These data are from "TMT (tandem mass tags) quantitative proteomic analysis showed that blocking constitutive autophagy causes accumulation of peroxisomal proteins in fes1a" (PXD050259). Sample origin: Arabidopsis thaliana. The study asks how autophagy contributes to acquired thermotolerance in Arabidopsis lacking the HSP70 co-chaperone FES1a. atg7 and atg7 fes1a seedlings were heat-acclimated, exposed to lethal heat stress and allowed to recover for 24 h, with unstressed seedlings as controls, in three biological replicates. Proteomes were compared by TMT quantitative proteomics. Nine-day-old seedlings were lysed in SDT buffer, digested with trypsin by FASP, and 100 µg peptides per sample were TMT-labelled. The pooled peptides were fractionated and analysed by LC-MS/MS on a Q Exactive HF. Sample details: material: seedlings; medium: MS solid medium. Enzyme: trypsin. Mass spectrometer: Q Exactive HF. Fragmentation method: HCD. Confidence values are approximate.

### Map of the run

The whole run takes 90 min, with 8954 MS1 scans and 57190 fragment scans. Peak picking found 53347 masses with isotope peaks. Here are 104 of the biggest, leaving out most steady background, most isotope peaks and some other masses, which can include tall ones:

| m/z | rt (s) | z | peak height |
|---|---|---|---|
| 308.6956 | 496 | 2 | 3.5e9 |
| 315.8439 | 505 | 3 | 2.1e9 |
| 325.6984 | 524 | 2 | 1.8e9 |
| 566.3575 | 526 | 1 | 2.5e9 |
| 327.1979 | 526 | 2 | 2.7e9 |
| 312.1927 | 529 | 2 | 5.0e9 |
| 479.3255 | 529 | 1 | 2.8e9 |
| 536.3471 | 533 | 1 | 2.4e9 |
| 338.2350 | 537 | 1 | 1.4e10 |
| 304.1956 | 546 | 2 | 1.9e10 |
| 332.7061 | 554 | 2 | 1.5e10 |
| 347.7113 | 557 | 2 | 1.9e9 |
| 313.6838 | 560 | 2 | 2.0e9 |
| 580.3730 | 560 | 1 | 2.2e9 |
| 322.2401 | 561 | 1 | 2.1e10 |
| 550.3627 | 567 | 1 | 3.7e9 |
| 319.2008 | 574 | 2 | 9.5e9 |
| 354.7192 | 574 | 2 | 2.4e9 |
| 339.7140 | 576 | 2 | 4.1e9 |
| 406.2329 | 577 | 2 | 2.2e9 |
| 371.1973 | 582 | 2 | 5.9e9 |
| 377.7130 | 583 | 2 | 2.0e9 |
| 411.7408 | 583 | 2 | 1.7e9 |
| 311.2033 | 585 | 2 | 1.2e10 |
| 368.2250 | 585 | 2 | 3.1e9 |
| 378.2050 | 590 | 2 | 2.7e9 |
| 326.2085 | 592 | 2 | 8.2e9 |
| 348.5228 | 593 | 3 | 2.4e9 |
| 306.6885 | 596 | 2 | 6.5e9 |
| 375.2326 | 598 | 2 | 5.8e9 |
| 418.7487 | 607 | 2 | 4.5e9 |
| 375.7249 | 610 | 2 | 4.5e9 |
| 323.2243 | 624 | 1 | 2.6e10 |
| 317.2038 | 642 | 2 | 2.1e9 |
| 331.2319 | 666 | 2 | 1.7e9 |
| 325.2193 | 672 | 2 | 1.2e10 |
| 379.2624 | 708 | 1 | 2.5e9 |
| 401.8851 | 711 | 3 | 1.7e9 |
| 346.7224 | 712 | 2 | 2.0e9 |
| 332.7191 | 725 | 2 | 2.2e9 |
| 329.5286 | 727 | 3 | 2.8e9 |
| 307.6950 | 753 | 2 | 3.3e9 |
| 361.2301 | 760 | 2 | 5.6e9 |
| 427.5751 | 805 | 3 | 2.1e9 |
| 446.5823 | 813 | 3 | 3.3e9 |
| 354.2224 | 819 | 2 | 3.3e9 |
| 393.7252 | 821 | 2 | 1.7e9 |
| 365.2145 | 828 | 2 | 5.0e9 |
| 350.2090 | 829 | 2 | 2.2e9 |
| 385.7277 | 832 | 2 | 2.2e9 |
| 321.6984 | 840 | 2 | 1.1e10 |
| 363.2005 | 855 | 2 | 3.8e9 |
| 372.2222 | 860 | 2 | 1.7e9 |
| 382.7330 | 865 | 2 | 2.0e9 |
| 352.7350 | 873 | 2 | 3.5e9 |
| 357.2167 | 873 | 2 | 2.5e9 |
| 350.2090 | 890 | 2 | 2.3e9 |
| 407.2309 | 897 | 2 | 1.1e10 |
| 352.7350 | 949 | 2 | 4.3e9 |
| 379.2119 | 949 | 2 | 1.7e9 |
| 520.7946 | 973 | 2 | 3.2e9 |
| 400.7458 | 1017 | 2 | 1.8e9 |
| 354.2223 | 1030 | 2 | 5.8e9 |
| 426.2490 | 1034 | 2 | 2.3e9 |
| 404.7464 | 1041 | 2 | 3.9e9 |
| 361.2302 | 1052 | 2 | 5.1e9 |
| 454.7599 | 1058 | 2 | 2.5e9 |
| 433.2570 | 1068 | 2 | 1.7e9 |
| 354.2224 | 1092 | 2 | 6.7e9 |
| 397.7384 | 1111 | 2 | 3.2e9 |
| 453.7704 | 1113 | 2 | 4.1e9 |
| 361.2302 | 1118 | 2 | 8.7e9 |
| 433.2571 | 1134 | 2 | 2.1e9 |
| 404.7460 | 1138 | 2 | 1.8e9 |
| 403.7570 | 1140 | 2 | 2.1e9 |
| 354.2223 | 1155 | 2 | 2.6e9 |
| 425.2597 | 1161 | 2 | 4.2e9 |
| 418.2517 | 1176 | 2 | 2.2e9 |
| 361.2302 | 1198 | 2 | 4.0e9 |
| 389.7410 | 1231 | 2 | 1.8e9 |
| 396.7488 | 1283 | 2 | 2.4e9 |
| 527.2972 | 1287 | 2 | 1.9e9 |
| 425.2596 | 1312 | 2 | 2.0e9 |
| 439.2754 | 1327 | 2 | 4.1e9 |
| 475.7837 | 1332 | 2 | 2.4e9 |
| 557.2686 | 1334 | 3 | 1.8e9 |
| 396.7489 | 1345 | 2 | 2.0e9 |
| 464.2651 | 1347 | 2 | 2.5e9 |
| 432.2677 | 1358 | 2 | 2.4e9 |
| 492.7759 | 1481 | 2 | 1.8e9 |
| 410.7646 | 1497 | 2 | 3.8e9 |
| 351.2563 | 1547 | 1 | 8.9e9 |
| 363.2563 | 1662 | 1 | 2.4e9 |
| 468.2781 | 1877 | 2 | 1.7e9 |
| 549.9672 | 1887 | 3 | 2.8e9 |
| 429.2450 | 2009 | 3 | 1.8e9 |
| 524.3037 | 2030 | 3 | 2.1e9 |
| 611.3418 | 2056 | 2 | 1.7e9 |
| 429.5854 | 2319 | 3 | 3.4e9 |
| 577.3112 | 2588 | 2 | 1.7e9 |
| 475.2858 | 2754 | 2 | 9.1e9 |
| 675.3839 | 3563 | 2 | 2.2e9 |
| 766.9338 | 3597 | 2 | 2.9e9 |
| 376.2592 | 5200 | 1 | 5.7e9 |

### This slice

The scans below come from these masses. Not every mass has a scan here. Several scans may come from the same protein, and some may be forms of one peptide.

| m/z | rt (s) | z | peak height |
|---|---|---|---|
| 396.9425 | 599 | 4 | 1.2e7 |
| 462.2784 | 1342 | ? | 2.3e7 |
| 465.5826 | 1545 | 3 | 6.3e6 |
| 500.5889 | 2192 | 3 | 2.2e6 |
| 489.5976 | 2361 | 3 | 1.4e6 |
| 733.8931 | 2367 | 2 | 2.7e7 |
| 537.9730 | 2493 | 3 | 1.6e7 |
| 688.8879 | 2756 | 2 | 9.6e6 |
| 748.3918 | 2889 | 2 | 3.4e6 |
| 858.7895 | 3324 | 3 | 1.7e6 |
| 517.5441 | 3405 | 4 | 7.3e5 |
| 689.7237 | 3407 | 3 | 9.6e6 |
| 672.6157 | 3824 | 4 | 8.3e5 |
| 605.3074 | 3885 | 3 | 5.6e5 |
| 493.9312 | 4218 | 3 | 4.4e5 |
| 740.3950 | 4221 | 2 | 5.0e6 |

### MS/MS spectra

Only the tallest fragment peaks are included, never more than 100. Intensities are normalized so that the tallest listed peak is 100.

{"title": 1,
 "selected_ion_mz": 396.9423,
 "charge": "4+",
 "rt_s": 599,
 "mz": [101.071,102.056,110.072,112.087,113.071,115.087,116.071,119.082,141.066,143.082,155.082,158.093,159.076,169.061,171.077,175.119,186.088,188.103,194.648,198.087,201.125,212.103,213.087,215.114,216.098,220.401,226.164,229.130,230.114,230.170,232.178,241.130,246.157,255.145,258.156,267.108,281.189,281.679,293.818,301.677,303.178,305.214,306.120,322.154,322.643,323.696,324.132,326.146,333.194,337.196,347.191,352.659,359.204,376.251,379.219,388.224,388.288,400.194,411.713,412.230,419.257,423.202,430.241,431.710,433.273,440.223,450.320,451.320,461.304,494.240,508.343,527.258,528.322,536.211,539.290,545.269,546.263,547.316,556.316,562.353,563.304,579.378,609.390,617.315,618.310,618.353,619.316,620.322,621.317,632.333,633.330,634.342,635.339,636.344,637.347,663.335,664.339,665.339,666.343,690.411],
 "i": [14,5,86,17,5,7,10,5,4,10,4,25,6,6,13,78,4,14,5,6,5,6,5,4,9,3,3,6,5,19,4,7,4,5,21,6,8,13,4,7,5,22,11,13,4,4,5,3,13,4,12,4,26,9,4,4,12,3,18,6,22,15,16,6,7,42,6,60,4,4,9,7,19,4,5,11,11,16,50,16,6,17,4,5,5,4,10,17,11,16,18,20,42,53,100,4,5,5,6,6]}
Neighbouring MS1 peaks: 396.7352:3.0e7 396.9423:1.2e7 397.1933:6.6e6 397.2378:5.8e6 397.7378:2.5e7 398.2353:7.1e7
Plausible peptides:
#1 (tmtpro)-NHHEGPDATM(ox)R	99%
From: DExH-box ATP-dependent RNA helicase DExH12 (BRR2A, Q9SYP1)
What each peak is:
175.119: y1
322.154: y2
423.202: y3
212.103: y3^2
494.240: y4
419.257: b1
556.316: b2
347.191: b3^2
411.713: b4^2
440.223: b5^2
293.818: b5^3
546.263: b7^2
158.093: y1-17
258.156: y2-64
359.204: y3-64
430.241: y4-64
545.269: y5-64
539.290: b2-17
431.710: b5-17^2
528.322: a2
306.120: internal HEG-18
324.132: internal HEG
102.056: Imm-E
110.072: Imm-H
112.087: Imm-R-17
305.214: intact tag

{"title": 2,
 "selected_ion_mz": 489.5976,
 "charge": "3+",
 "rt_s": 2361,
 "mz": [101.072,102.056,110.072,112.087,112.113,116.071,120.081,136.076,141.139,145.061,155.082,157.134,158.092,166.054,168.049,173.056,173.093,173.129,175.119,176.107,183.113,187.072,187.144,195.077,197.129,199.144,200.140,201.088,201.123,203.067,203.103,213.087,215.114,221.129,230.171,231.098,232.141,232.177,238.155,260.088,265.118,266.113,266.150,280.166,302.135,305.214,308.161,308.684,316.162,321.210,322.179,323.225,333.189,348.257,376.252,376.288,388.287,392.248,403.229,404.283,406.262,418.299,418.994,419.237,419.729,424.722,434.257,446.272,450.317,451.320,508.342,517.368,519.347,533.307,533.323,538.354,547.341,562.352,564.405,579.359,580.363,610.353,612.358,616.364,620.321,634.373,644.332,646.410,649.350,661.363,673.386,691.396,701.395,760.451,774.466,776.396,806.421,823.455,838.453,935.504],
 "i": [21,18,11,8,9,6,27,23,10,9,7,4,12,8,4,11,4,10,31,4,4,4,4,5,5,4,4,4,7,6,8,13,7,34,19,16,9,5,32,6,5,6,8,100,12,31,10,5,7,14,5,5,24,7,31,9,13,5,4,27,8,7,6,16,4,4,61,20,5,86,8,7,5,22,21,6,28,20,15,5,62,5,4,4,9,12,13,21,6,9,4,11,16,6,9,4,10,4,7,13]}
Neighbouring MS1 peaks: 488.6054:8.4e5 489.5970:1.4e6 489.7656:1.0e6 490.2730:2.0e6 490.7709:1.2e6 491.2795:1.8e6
Plausible peptides:
#1 (tmtpro)-ELSGDQSLTGR	99%
From: DExH-box ATP-dependent RNA helicase DExH12 (BRR2A, Q9SYP1)
What each peak is:
175.119: y1
232.141: y2
333.189: y3
446.272: y4
533.307: y5
661.363: y6
776.396: y7
434.257: b1
547.341: b2
634.373: b3
691.396: b4
806.421: b5
158.092: y1-17
215.114: y2-17
316.162: y3-17
644.332: y6-17
322.179: y6-18^2
616.364: b3-18
673.386: b4-18
406.262: a1
519.347: a2
260.088: internal SGD
101.072: Imm-Q
102.056: Imm-E
112.087: Imm-R-17
305.214: intact tag

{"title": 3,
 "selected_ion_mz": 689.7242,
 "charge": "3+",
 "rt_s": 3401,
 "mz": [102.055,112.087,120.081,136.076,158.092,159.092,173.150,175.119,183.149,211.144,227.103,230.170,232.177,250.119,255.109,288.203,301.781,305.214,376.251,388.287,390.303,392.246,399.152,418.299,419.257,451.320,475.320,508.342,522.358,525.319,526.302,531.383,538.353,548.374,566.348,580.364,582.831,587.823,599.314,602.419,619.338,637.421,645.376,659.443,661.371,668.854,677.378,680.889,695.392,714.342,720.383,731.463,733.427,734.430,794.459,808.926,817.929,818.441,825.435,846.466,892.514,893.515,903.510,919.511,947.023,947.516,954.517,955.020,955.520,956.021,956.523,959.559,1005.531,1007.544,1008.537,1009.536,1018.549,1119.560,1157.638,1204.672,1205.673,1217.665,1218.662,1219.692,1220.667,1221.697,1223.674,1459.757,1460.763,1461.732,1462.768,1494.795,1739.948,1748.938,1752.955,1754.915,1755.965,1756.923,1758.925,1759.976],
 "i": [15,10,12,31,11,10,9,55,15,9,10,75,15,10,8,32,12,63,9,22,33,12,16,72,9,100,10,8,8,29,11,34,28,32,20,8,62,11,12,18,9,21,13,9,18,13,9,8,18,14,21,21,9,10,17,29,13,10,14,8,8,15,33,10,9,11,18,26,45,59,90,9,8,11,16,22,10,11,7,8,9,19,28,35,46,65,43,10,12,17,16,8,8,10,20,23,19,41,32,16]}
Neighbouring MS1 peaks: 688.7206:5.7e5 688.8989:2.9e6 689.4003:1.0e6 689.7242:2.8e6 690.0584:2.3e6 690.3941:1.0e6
Plausible peptides:
#1 (tmtpro)-ILAEGDDRVVEDK(tmtpro)	99%
From: DExH-box ATP-dependent RNA helicase DExH12 (BRR2A, Q9SYP1)
What each peak is:
451.320: y1
566.348: y2
695.392: y3
794.459: y4
525.319: y6^2
582.831: y7^2
668.854: y9^2
825.435: y12^2
418.299: b1
531.383: b2
602.419: b3
731.463: b4
903.510: b6
587.823: b8^2
808.926: b12^2
677.378: y3-18
390.303: a1
102.055: Imm-E
112.087: Imm-R-17
305.214: intact tag

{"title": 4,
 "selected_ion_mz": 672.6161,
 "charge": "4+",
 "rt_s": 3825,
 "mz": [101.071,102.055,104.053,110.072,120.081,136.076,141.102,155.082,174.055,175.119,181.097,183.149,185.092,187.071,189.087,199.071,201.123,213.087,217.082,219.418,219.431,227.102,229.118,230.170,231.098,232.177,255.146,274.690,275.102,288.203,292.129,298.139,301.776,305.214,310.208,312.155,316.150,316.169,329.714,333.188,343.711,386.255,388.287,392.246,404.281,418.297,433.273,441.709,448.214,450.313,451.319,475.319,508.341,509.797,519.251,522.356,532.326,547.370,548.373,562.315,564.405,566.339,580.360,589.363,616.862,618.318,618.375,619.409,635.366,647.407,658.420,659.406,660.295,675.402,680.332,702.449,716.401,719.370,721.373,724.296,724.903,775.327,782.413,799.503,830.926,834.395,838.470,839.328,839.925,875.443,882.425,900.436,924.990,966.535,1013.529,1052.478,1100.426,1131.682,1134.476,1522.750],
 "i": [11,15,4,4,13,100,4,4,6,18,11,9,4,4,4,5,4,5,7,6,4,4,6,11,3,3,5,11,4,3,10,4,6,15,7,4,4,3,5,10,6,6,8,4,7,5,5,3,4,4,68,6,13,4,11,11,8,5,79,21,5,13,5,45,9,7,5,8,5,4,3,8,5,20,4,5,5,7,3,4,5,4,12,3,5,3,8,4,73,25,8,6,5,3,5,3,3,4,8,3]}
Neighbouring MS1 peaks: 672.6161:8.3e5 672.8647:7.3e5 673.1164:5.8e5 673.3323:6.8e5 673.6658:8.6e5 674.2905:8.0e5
Plausible peptides:
#1 (tmtpro)-LREESVLTDTDDAVYQPK(tmtpro)	99%
From: DExH-box ATP-dependent RNA helicase DExH12 (BRR2A, Q9SYP1)
What each peak is:
451.319: y1
548.373: y2
274.690: y2^2
418.297: b1
509.797: b6^2
566.339: b7^2
616.862: b8^2
724.903: b10^2
782.413: b11^2
839.925: b12^2
875.443: b13^2
658.420: y3-18
659.406: y3-17
343.711: b3-17^2
830.926: b12-18^2
187.071: internal DA
189.087: internal ES-28
199.071: internal ES-18
217.082: internal ES
292.129: internal YQ
298.139: internal ESV-18
316.150: internal ESV
101.071: Imm-Q
102.055: Imm-E
136.076: Imm-Y
305.214: intact tag

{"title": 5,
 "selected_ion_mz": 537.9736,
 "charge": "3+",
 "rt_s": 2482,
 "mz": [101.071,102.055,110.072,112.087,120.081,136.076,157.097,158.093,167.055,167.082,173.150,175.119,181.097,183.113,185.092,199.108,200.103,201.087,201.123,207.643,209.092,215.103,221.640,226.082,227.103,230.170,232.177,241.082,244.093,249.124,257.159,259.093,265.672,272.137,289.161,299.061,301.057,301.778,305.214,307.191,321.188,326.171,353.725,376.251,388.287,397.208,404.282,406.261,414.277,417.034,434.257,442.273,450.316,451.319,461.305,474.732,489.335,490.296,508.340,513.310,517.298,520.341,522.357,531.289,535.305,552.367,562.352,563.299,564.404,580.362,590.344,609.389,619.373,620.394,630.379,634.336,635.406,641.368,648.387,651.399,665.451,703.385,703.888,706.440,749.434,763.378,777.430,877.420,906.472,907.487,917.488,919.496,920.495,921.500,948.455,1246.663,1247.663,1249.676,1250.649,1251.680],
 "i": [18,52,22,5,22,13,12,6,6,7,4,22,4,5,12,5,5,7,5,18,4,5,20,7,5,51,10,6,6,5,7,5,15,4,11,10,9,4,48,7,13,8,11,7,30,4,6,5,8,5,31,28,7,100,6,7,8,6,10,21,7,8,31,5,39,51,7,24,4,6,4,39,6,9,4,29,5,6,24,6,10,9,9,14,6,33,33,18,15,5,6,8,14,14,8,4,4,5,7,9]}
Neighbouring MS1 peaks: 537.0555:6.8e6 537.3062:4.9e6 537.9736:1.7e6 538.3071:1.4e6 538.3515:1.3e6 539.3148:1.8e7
Plausible peptides:
#1 (tmtpro)-ETLEEPSAK(tmtpro)	99%
From: DExH-box ATP-dependent RNA helicase DExH12 (BRR2A, Q9SYP1)
What each peak is:
451.319: y1
522.357: y2
609.389: y3
706.440: y4
353.725: y4^2
434.257: b1
535.305: b2
648.387: b3
777.430: b4
906.472: b5
517.298: b2-18
630.379: b3-18
406.261: a1
620.394: a3
749.434: a4
102.055: Imm-E
305.214: intact tag

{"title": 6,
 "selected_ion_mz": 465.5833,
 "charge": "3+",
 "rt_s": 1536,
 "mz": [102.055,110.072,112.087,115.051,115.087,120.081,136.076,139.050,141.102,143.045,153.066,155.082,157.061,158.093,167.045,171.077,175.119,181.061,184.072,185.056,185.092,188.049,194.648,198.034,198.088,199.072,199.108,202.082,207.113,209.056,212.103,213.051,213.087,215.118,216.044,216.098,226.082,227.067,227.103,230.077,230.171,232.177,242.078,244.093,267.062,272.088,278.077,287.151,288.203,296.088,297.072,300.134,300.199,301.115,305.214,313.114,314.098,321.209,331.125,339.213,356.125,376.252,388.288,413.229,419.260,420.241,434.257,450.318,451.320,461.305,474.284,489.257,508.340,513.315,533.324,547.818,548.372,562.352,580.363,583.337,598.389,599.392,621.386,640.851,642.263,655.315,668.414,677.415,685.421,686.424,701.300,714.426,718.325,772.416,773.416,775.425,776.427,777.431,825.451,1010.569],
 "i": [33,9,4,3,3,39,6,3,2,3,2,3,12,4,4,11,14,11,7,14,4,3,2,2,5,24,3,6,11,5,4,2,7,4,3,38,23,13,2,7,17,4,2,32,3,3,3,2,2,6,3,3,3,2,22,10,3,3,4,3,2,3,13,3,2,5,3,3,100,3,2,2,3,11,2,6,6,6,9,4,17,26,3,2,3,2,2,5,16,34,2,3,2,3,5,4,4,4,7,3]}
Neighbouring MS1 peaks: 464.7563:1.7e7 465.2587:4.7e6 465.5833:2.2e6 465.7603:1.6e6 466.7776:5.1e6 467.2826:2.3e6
Plausible peptides:
#1 NDAFRNPEK(tmtpro)	99%
From: DExH-box ATP-dependent RNA helicase DExH12 (BRR2A, Q9SYP1)
What each peak is:
451.320: y1
580.363: y2
677.415: y3
339.213: y3^2
474.284: y5^2
547.818: y6^2
583.337: y7^2
640.851: y8^2
230.077: b2
301.115: b3
718.325: b6
562.352: y2-18
213.051: b2-17
701.300: b6-17
202.082: a2
489.257: internal AFRN
102.055: Imm-E
112.087: Imm-R-17
120.081: Imm-F
305.214: intact tag

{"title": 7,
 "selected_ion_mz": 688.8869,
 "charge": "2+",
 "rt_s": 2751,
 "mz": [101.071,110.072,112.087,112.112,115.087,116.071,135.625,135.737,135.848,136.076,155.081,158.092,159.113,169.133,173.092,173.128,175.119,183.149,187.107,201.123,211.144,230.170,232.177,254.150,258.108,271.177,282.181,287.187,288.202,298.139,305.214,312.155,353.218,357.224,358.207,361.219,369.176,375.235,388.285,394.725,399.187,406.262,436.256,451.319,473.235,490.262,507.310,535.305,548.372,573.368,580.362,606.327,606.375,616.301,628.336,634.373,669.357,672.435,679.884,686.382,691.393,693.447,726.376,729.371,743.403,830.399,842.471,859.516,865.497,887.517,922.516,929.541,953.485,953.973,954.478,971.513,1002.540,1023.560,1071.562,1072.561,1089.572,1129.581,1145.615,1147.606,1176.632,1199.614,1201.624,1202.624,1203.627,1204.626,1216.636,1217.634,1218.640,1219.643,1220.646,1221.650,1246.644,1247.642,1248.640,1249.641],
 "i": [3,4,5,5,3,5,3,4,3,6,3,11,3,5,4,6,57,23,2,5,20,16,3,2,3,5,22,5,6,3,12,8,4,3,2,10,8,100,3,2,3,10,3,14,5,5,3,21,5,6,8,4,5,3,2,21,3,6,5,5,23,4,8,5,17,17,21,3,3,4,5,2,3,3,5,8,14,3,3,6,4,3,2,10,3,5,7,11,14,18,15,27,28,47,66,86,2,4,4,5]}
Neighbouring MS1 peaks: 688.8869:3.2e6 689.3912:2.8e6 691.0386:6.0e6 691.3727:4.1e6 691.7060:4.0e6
Plausible peptides:
#1 (tmtpro)-TEVGPVDSLR	99%
From: DExH-box ATP-dependent RNA helicase DExH12 (BRR2A, Q9SYP1)
What each peak is:
175.119: y1
288.202: y2
375.235: y3
490.262: y4
686.382: y6
743.403: y7
842.471: y8
971.513: y9
406.262: b1
535.305: b2
634.373: b3
691.393: b4
887.517: b6
1002.540: b7
1089.572: b8
158.092: y1-17
271.177: y2-17
357.224: y3-18
358.207: y3-17
473.235: y4-17
669.357: y6-17
726.376: y7-17
1071.562: b8-18
507.310: a2
606.375: a3
859.516: a6
679.884: prec-18^2
254.150: internal VGP
312.155: internal PVD
353.218: internal VGPV
369.176: internal GPVD
399.187: internal PVDS
112.087: Imm-R-17
305.214: intact tag

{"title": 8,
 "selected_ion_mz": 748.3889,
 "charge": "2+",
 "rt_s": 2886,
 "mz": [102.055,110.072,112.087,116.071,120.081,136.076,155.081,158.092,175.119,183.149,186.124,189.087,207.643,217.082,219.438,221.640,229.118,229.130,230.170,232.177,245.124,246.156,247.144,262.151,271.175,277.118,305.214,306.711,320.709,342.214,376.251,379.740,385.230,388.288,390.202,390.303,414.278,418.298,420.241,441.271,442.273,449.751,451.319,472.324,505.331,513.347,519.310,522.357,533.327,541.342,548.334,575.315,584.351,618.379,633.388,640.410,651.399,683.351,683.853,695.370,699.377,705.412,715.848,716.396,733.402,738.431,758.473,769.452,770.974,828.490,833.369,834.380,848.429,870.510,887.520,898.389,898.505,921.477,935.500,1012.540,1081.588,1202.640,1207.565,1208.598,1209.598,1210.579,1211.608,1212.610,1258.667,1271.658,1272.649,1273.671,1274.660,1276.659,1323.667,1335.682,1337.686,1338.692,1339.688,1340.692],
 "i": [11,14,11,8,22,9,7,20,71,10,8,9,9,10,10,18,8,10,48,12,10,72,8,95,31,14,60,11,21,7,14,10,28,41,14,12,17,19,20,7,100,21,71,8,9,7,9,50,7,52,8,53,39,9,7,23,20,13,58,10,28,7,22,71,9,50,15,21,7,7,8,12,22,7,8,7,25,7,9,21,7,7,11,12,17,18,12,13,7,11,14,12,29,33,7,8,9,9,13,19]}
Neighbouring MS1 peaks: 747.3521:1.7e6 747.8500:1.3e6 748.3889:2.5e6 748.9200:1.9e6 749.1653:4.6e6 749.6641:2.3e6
Plausible peptides:
#1 (tmtpro)-DVVDDM(ox)VNIR	90%
From: DExH-box ATP-dependent RNA helicase DExH12 (BRR2A, Q9SYP1)
What each peak is:
175.119: y1
420.241: b1
519.310: b2
618.379: b3
733.402: b4
848.429: b5
158.092: y1-17
271.175: y2-17
584.351: y5-64
699.377: y6-64
1012.540: y9-64
705.412: a4
716.396: prec-64^2
112.087: Imm-R-17
305.214: intact tag
Probably mixed in: (tmtpro)-HVVEEPLK(tmtpro)DEQENVSEAK(tmtpro) [z=4] - y1 451.319, y2 522.357, b2 541.342, b3 640.410, y3 651.399, y4 738.431, b4 769.452, y9 1337.686

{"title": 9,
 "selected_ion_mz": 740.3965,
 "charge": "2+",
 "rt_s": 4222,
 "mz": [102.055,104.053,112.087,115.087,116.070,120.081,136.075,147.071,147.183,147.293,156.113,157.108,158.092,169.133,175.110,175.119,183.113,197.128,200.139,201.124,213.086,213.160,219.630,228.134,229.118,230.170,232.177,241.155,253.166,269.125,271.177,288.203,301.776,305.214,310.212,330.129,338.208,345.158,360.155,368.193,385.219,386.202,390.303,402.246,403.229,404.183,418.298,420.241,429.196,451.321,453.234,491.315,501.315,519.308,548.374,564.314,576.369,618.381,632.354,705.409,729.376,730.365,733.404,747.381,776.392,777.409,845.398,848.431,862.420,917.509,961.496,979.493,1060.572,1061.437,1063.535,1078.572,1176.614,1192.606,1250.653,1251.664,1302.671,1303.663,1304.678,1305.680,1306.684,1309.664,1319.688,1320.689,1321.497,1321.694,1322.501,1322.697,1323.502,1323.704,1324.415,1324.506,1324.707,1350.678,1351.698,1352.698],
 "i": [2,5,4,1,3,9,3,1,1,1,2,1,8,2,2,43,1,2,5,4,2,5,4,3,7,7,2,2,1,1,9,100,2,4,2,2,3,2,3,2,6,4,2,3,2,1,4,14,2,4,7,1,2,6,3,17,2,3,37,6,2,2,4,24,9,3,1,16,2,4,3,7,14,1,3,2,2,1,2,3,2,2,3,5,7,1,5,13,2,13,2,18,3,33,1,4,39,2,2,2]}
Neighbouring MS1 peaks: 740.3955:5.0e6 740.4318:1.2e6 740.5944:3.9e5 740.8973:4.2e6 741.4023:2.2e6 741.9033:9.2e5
Compared with scan 8, the neutral mass is about 15.98 Da lighter. Shared peaks include that scan's b1, b2, b3, b4, b5 and y1.
Plausible peptides:
#1 (tmtpro)-DVVDDMVNIR	99%
From: DExH-box ATP-dependent RNA helicase DExH12 (BRR2A, Q9SYP1)
What each peak is:
175.119: y1
288.203: y2
402.246: y3
501.315: y4
632.354: y5
747.381: y6
420.241: b1
519.308: b2
618.381: b3
733.404: b4
848.431: b5
1305.680: b9
157.108: y1-18
158.092: y1-17
271.177: y2-17
385.219: y3-17
729.376: y6-18
491.315: a2
705.409: a4
200.139: internal NI-28
228.134: internal NI
330.129: internal VDD
345.158: internal MVN
429.196: internal VVDD
104.053: Imm-M
112.087: Imm-R-17
305.214: intact tag
1306.684: b9 isotope

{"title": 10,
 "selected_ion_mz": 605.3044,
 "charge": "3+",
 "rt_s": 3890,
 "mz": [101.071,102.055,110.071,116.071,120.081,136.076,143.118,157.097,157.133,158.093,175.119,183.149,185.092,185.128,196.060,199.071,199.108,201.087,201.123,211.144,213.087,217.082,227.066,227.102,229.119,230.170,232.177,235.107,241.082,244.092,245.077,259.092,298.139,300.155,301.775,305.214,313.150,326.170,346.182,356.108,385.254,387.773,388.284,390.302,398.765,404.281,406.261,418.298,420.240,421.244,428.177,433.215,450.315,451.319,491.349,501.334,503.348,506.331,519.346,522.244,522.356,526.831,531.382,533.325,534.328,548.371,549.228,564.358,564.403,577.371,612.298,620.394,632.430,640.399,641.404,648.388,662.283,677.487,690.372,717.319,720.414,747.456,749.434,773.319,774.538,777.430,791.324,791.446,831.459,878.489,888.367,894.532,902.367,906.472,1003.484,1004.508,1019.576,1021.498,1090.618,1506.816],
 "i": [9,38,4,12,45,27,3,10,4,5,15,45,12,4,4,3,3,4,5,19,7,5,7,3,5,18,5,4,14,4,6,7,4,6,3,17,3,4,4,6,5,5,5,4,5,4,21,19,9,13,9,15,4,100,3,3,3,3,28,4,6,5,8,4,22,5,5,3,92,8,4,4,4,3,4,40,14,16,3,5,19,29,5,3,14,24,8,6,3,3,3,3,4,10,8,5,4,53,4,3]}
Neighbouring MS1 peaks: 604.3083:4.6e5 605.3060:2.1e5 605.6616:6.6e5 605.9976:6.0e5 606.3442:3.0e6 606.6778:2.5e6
Plausible peptides:
#1 (tmtpro)-LITDFQEGGDSGGGR via the M+1 peak	90%
#2 (tmtpro)-LITDFQ(deam)EGGDSGGGR	5%
A deamidated peptide is hard to tell from a heavier isotope of the unmodified one.
From: DExH-box ATP-dependent RNA helicase DExH12 (BRR2A, Q9SYP1)
What each peak is for the leading candidate:
175.119: y1
346.182: y4
433.215: y5
662.283: y8
791.324: y9
418.298: b1
531.382: b2
632.430: b3
747.456: b4
894.532: b5
158.093: y1-17
773.319: y9-18
902.367: y10-17
390.302: a1
101.071: Imm-Q
102.055: Imm-E
120.081: Imm-F
305.214: intact tag

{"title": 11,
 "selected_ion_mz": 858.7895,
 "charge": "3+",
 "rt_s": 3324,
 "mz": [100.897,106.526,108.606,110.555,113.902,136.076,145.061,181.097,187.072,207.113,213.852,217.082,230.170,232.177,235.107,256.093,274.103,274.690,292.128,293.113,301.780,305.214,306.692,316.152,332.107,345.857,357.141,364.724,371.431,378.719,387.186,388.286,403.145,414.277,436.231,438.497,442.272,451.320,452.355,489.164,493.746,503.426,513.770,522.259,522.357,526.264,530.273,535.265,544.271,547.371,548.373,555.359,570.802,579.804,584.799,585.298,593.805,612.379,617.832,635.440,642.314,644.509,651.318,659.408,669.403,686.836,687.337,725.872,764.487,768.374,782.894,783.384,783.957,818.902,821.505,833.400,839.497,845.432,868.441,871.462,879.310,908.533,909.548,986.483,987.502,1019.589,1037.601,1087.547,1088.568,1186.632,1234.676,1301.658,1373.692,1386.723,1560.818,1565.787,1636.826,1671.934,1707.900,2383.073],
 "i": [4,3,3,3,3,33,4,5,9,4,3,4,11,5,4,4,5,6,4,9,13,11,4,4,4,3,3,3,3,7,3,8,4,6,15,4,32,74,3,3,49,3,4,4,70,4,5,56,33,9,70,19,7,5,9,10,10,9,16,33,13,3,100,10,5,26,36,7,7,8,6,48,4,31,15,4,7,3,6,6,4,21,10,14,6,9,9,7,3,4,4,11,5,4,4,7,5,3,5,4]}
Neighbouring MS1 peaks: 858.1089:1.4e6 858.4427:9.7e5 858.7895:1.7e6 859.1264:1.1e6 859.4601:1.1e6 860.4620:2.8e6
Relative to scan 4, the neutral mass is about 113.09 Da lighter. Recurring here: scan 4's y1, y2 and y2^2. Moved by the same mass, divided by the ion's charge: scan 4's b11^2 to 725.872 (b10^2 here), b12^2 to 783.384 (b11^2 here), b13^2 to 818.902 (b12^2 here).
Plausible peptides:
#1 (tmtpro)-REESVLTDTDDAVYQPK(tmtpro)	75%
From: DExH-box ATP-dependent RNA helicase DExH12 (BRR2A, Q9SYP1), if the peptide is right
What each peak is:
451.320: y1
548.373: y2
274.690: y2^2
839.497: y4
1234.676: b8
617.832: b8^2
725.872: b10^2
1565.787: b11
783.384: b11^2
818.902: b12^2
868.441: b13^2
659.408: y3-17
316.152: internal ESV
332.107: internal DTD
403.145: internal TDDA
136.076: Imm-Y
305.214: intact tag

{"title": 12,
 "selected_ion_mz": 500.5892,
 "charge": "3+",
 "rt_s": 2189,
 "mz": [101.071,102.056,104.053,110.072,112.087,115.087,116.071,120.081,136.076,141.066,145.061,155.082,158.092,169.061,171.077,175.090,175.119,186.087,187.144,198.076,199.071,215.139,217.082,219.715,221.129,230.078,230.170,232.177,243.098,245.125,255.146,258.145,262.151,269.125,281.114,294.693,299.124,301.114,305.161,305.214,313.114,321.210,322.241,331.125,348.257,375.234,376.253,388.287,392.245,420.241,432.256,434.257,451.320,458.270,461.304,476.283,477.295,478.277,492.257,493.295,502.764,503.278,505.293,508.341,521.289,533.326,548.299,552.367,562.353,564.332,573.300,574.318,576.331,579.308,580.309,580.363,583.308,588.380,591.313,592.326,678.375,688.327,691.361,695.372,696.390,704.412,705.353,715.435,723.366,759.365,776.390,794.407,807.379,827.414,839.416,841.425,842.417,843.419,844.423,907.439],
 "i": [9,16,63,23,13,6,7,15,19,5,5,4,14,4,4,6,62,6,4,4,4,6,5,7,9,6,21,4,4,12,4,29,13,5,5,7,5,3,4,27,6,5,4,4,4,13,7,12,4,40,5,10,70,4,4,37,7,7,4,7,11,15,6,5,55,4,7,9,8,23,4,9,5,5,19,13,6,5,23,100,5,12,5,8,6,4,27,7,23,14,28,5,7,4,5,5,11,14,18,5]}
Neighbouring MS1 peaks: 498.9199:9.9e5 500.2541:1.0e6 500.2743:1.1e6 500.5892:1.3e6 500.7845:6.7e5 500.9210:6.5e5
Plausible peptides:
#1 (tmtpro)-DTAMANDTLSR via the M+1 peak	99%
From: DExH-box ATP-dependent RNA helicase DExH12 (BRR2A, Q9SYP1) (or a close relative)
What each peak is:
175.119: y1
262.151: y2
375.234: y3
476.283: y4
591.313: y5
705.353: y6
776.390: y7
907.439: y8
420.241: b1
521.289: b2
592.326: b3
723.366: b4
794.407: b5
158.092: y1-17
245.125: y2-17
458.270: y4-18
573.300: y5-18
688.327: y6-17
759.365: y7-17
503.278: b2-18
574.318: b3-18
392.245: a1
493.295: a2
564.332: a3
695.372: a4
186.087: internal AN
187.144: internal TL-28
199.071: internal DT-18
215.139: internal TL
217.082: internal DT
230.078: internal ND
301.114: internal AND
313.114: internal NDT-18
331.125: internal NDT
104.053: Imm-M
112.087: Imm-R-17
305.214: intact tag

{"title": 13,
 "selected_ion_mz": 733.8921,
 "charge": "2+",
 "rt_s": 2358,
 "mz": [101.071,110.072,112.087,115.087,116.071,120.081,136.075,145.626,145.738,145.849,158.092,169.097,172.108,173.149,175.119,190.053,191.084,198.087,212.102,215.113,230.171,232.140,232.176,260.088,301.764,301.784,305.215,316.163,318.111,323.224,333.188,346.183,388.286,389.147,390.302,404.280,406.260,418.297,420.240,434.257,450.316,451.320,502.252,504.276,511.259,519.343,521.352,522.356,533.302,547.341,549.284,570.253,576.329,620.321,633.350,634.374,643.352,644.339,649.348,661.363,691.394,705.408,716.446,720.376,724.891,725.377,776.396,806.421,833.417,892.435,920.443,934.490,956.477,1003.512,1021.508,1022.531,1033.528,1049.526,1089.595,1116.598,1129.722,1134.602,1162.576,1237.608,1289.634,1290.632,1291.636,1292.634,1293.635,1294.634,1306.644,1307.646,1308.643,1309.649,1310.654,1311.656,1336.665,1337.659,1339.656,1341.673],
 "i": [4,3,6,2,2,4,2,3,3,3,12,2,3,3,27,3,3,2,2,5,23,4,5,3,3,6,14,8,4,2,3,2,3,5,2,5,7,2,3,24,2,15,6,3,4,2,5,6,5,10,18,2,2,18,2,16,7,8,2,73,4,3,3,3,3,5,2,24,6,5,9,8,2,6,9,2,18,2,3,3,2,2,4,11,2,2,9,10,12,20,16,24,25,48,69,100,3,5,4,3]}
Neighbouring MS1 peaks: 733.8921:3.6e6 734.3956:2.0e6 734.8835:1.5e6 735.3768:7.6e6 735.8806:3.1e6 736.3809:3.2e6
The same neutral mass as scan 2, at another charge and at about the same time. The peaks in common include scan 2's b4, b5, y1, y2, y3, y5, y6 and y7.
Plausible peptides:
#1 (tmtpro)-ELSGDQSLTGR	99%
From: DExH-box ATP-dependent RNA helicase DExH12 (BRR2A, Q9SYP1)
What each peak is:
175.119: y1
232.140: y2
333.188: y3
533.302: y5
661.363: y6
776.396: y7
833.417: y8
920.443: y9
1033.528: y10
434.257: b1
547.341: b2
634.374: b3
691.394: b4
806.421: b5
1021.508: b7
1134.602: b8
158.092: y1-17
215.113: y2-17
316.163: y3-17
643.352: y6-18
644.339: y6-17
406.260: a1
519.343: a2
724.891: prec-18^2
725.377: prec-17^2
260.088: internal SGD
101.071: Imm-Q
112.087: Imm-R-17
305.215: intact tag

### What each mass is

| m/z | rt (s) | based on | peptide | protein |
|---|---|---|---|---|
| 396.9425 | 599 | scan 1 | (tmtpro)-NHHEGPDATM(ox)R | BRR2A |
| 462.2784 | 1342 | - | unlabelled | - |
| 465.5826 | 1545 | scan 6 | NDAFRNPEK(tmtpro) | BRR2A |
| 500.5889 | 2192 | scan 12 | (tmtpro)-DTAMANDTLSR via the M+1 peak | BRR2A (or a close relative) |
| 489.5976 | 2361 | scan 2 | (tmtpro)-ELSGDQSLTGR | BRR2A |
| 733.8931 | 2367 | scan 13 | (tmtpro)-ELSGDQSLTGR | BRR2A |
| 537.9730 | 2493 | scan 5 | (tmtpro)-ETLEEPSAK(tmtpro) | BRR2A |
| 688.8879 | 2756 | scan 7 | (tmtpro)-TEVGPVDSLR | BRR2A |
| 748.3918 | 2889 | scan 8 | (tmtpro)-DVVDDM(ox)VNIR | BRR2A |
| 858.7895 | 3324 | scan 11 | (tmtpro)-REESVLTDTDDAVYQPK(tmtpro) (uncertain) | BRR2A, if the peptide is right |
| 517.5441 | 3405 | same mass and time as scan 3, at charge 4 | (tmtpro)-ILAEGDDRVVEDK(tmtpro) | BRR2A |
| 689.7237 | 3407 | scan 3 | (tmtpro)-ILAEGDDRVVEDK(tmtpro) | BRR2A |
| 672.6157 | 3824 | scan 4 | (tmtpro)-LREESVLTDTDDAVYQPK(tmtpro) | BRR2A |
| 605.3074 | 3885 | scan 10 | (tmtpro)-LITDFQEGGDSGGGR via the M+1 peak | BRR2A |
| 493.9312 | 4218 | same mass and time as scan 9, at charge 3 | (tmtpro)-DVVDDMVNIR | BRR2A |
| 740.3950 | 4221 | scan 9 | (tmtpro)-DVVDDMVNIR | BRR2A |

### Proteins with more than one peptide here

- Scans 1, 2, 3, 4, 5, 6, 7, 8, 9, 10, 12 and 13: 10 peptides of DExH-box ATP-dependent RNA helicase DExH12 (BRR2A, Q9SYP1). These scans cover residues 80-89, 96-113, 153-161, 186-200, 306-318, 592-602, 764-774, 1074-1082, 1390-1400 and 2079-2088 of its 2171 residues. 1 of the peptides could also come from a close relative. Scan 11 may belong here too.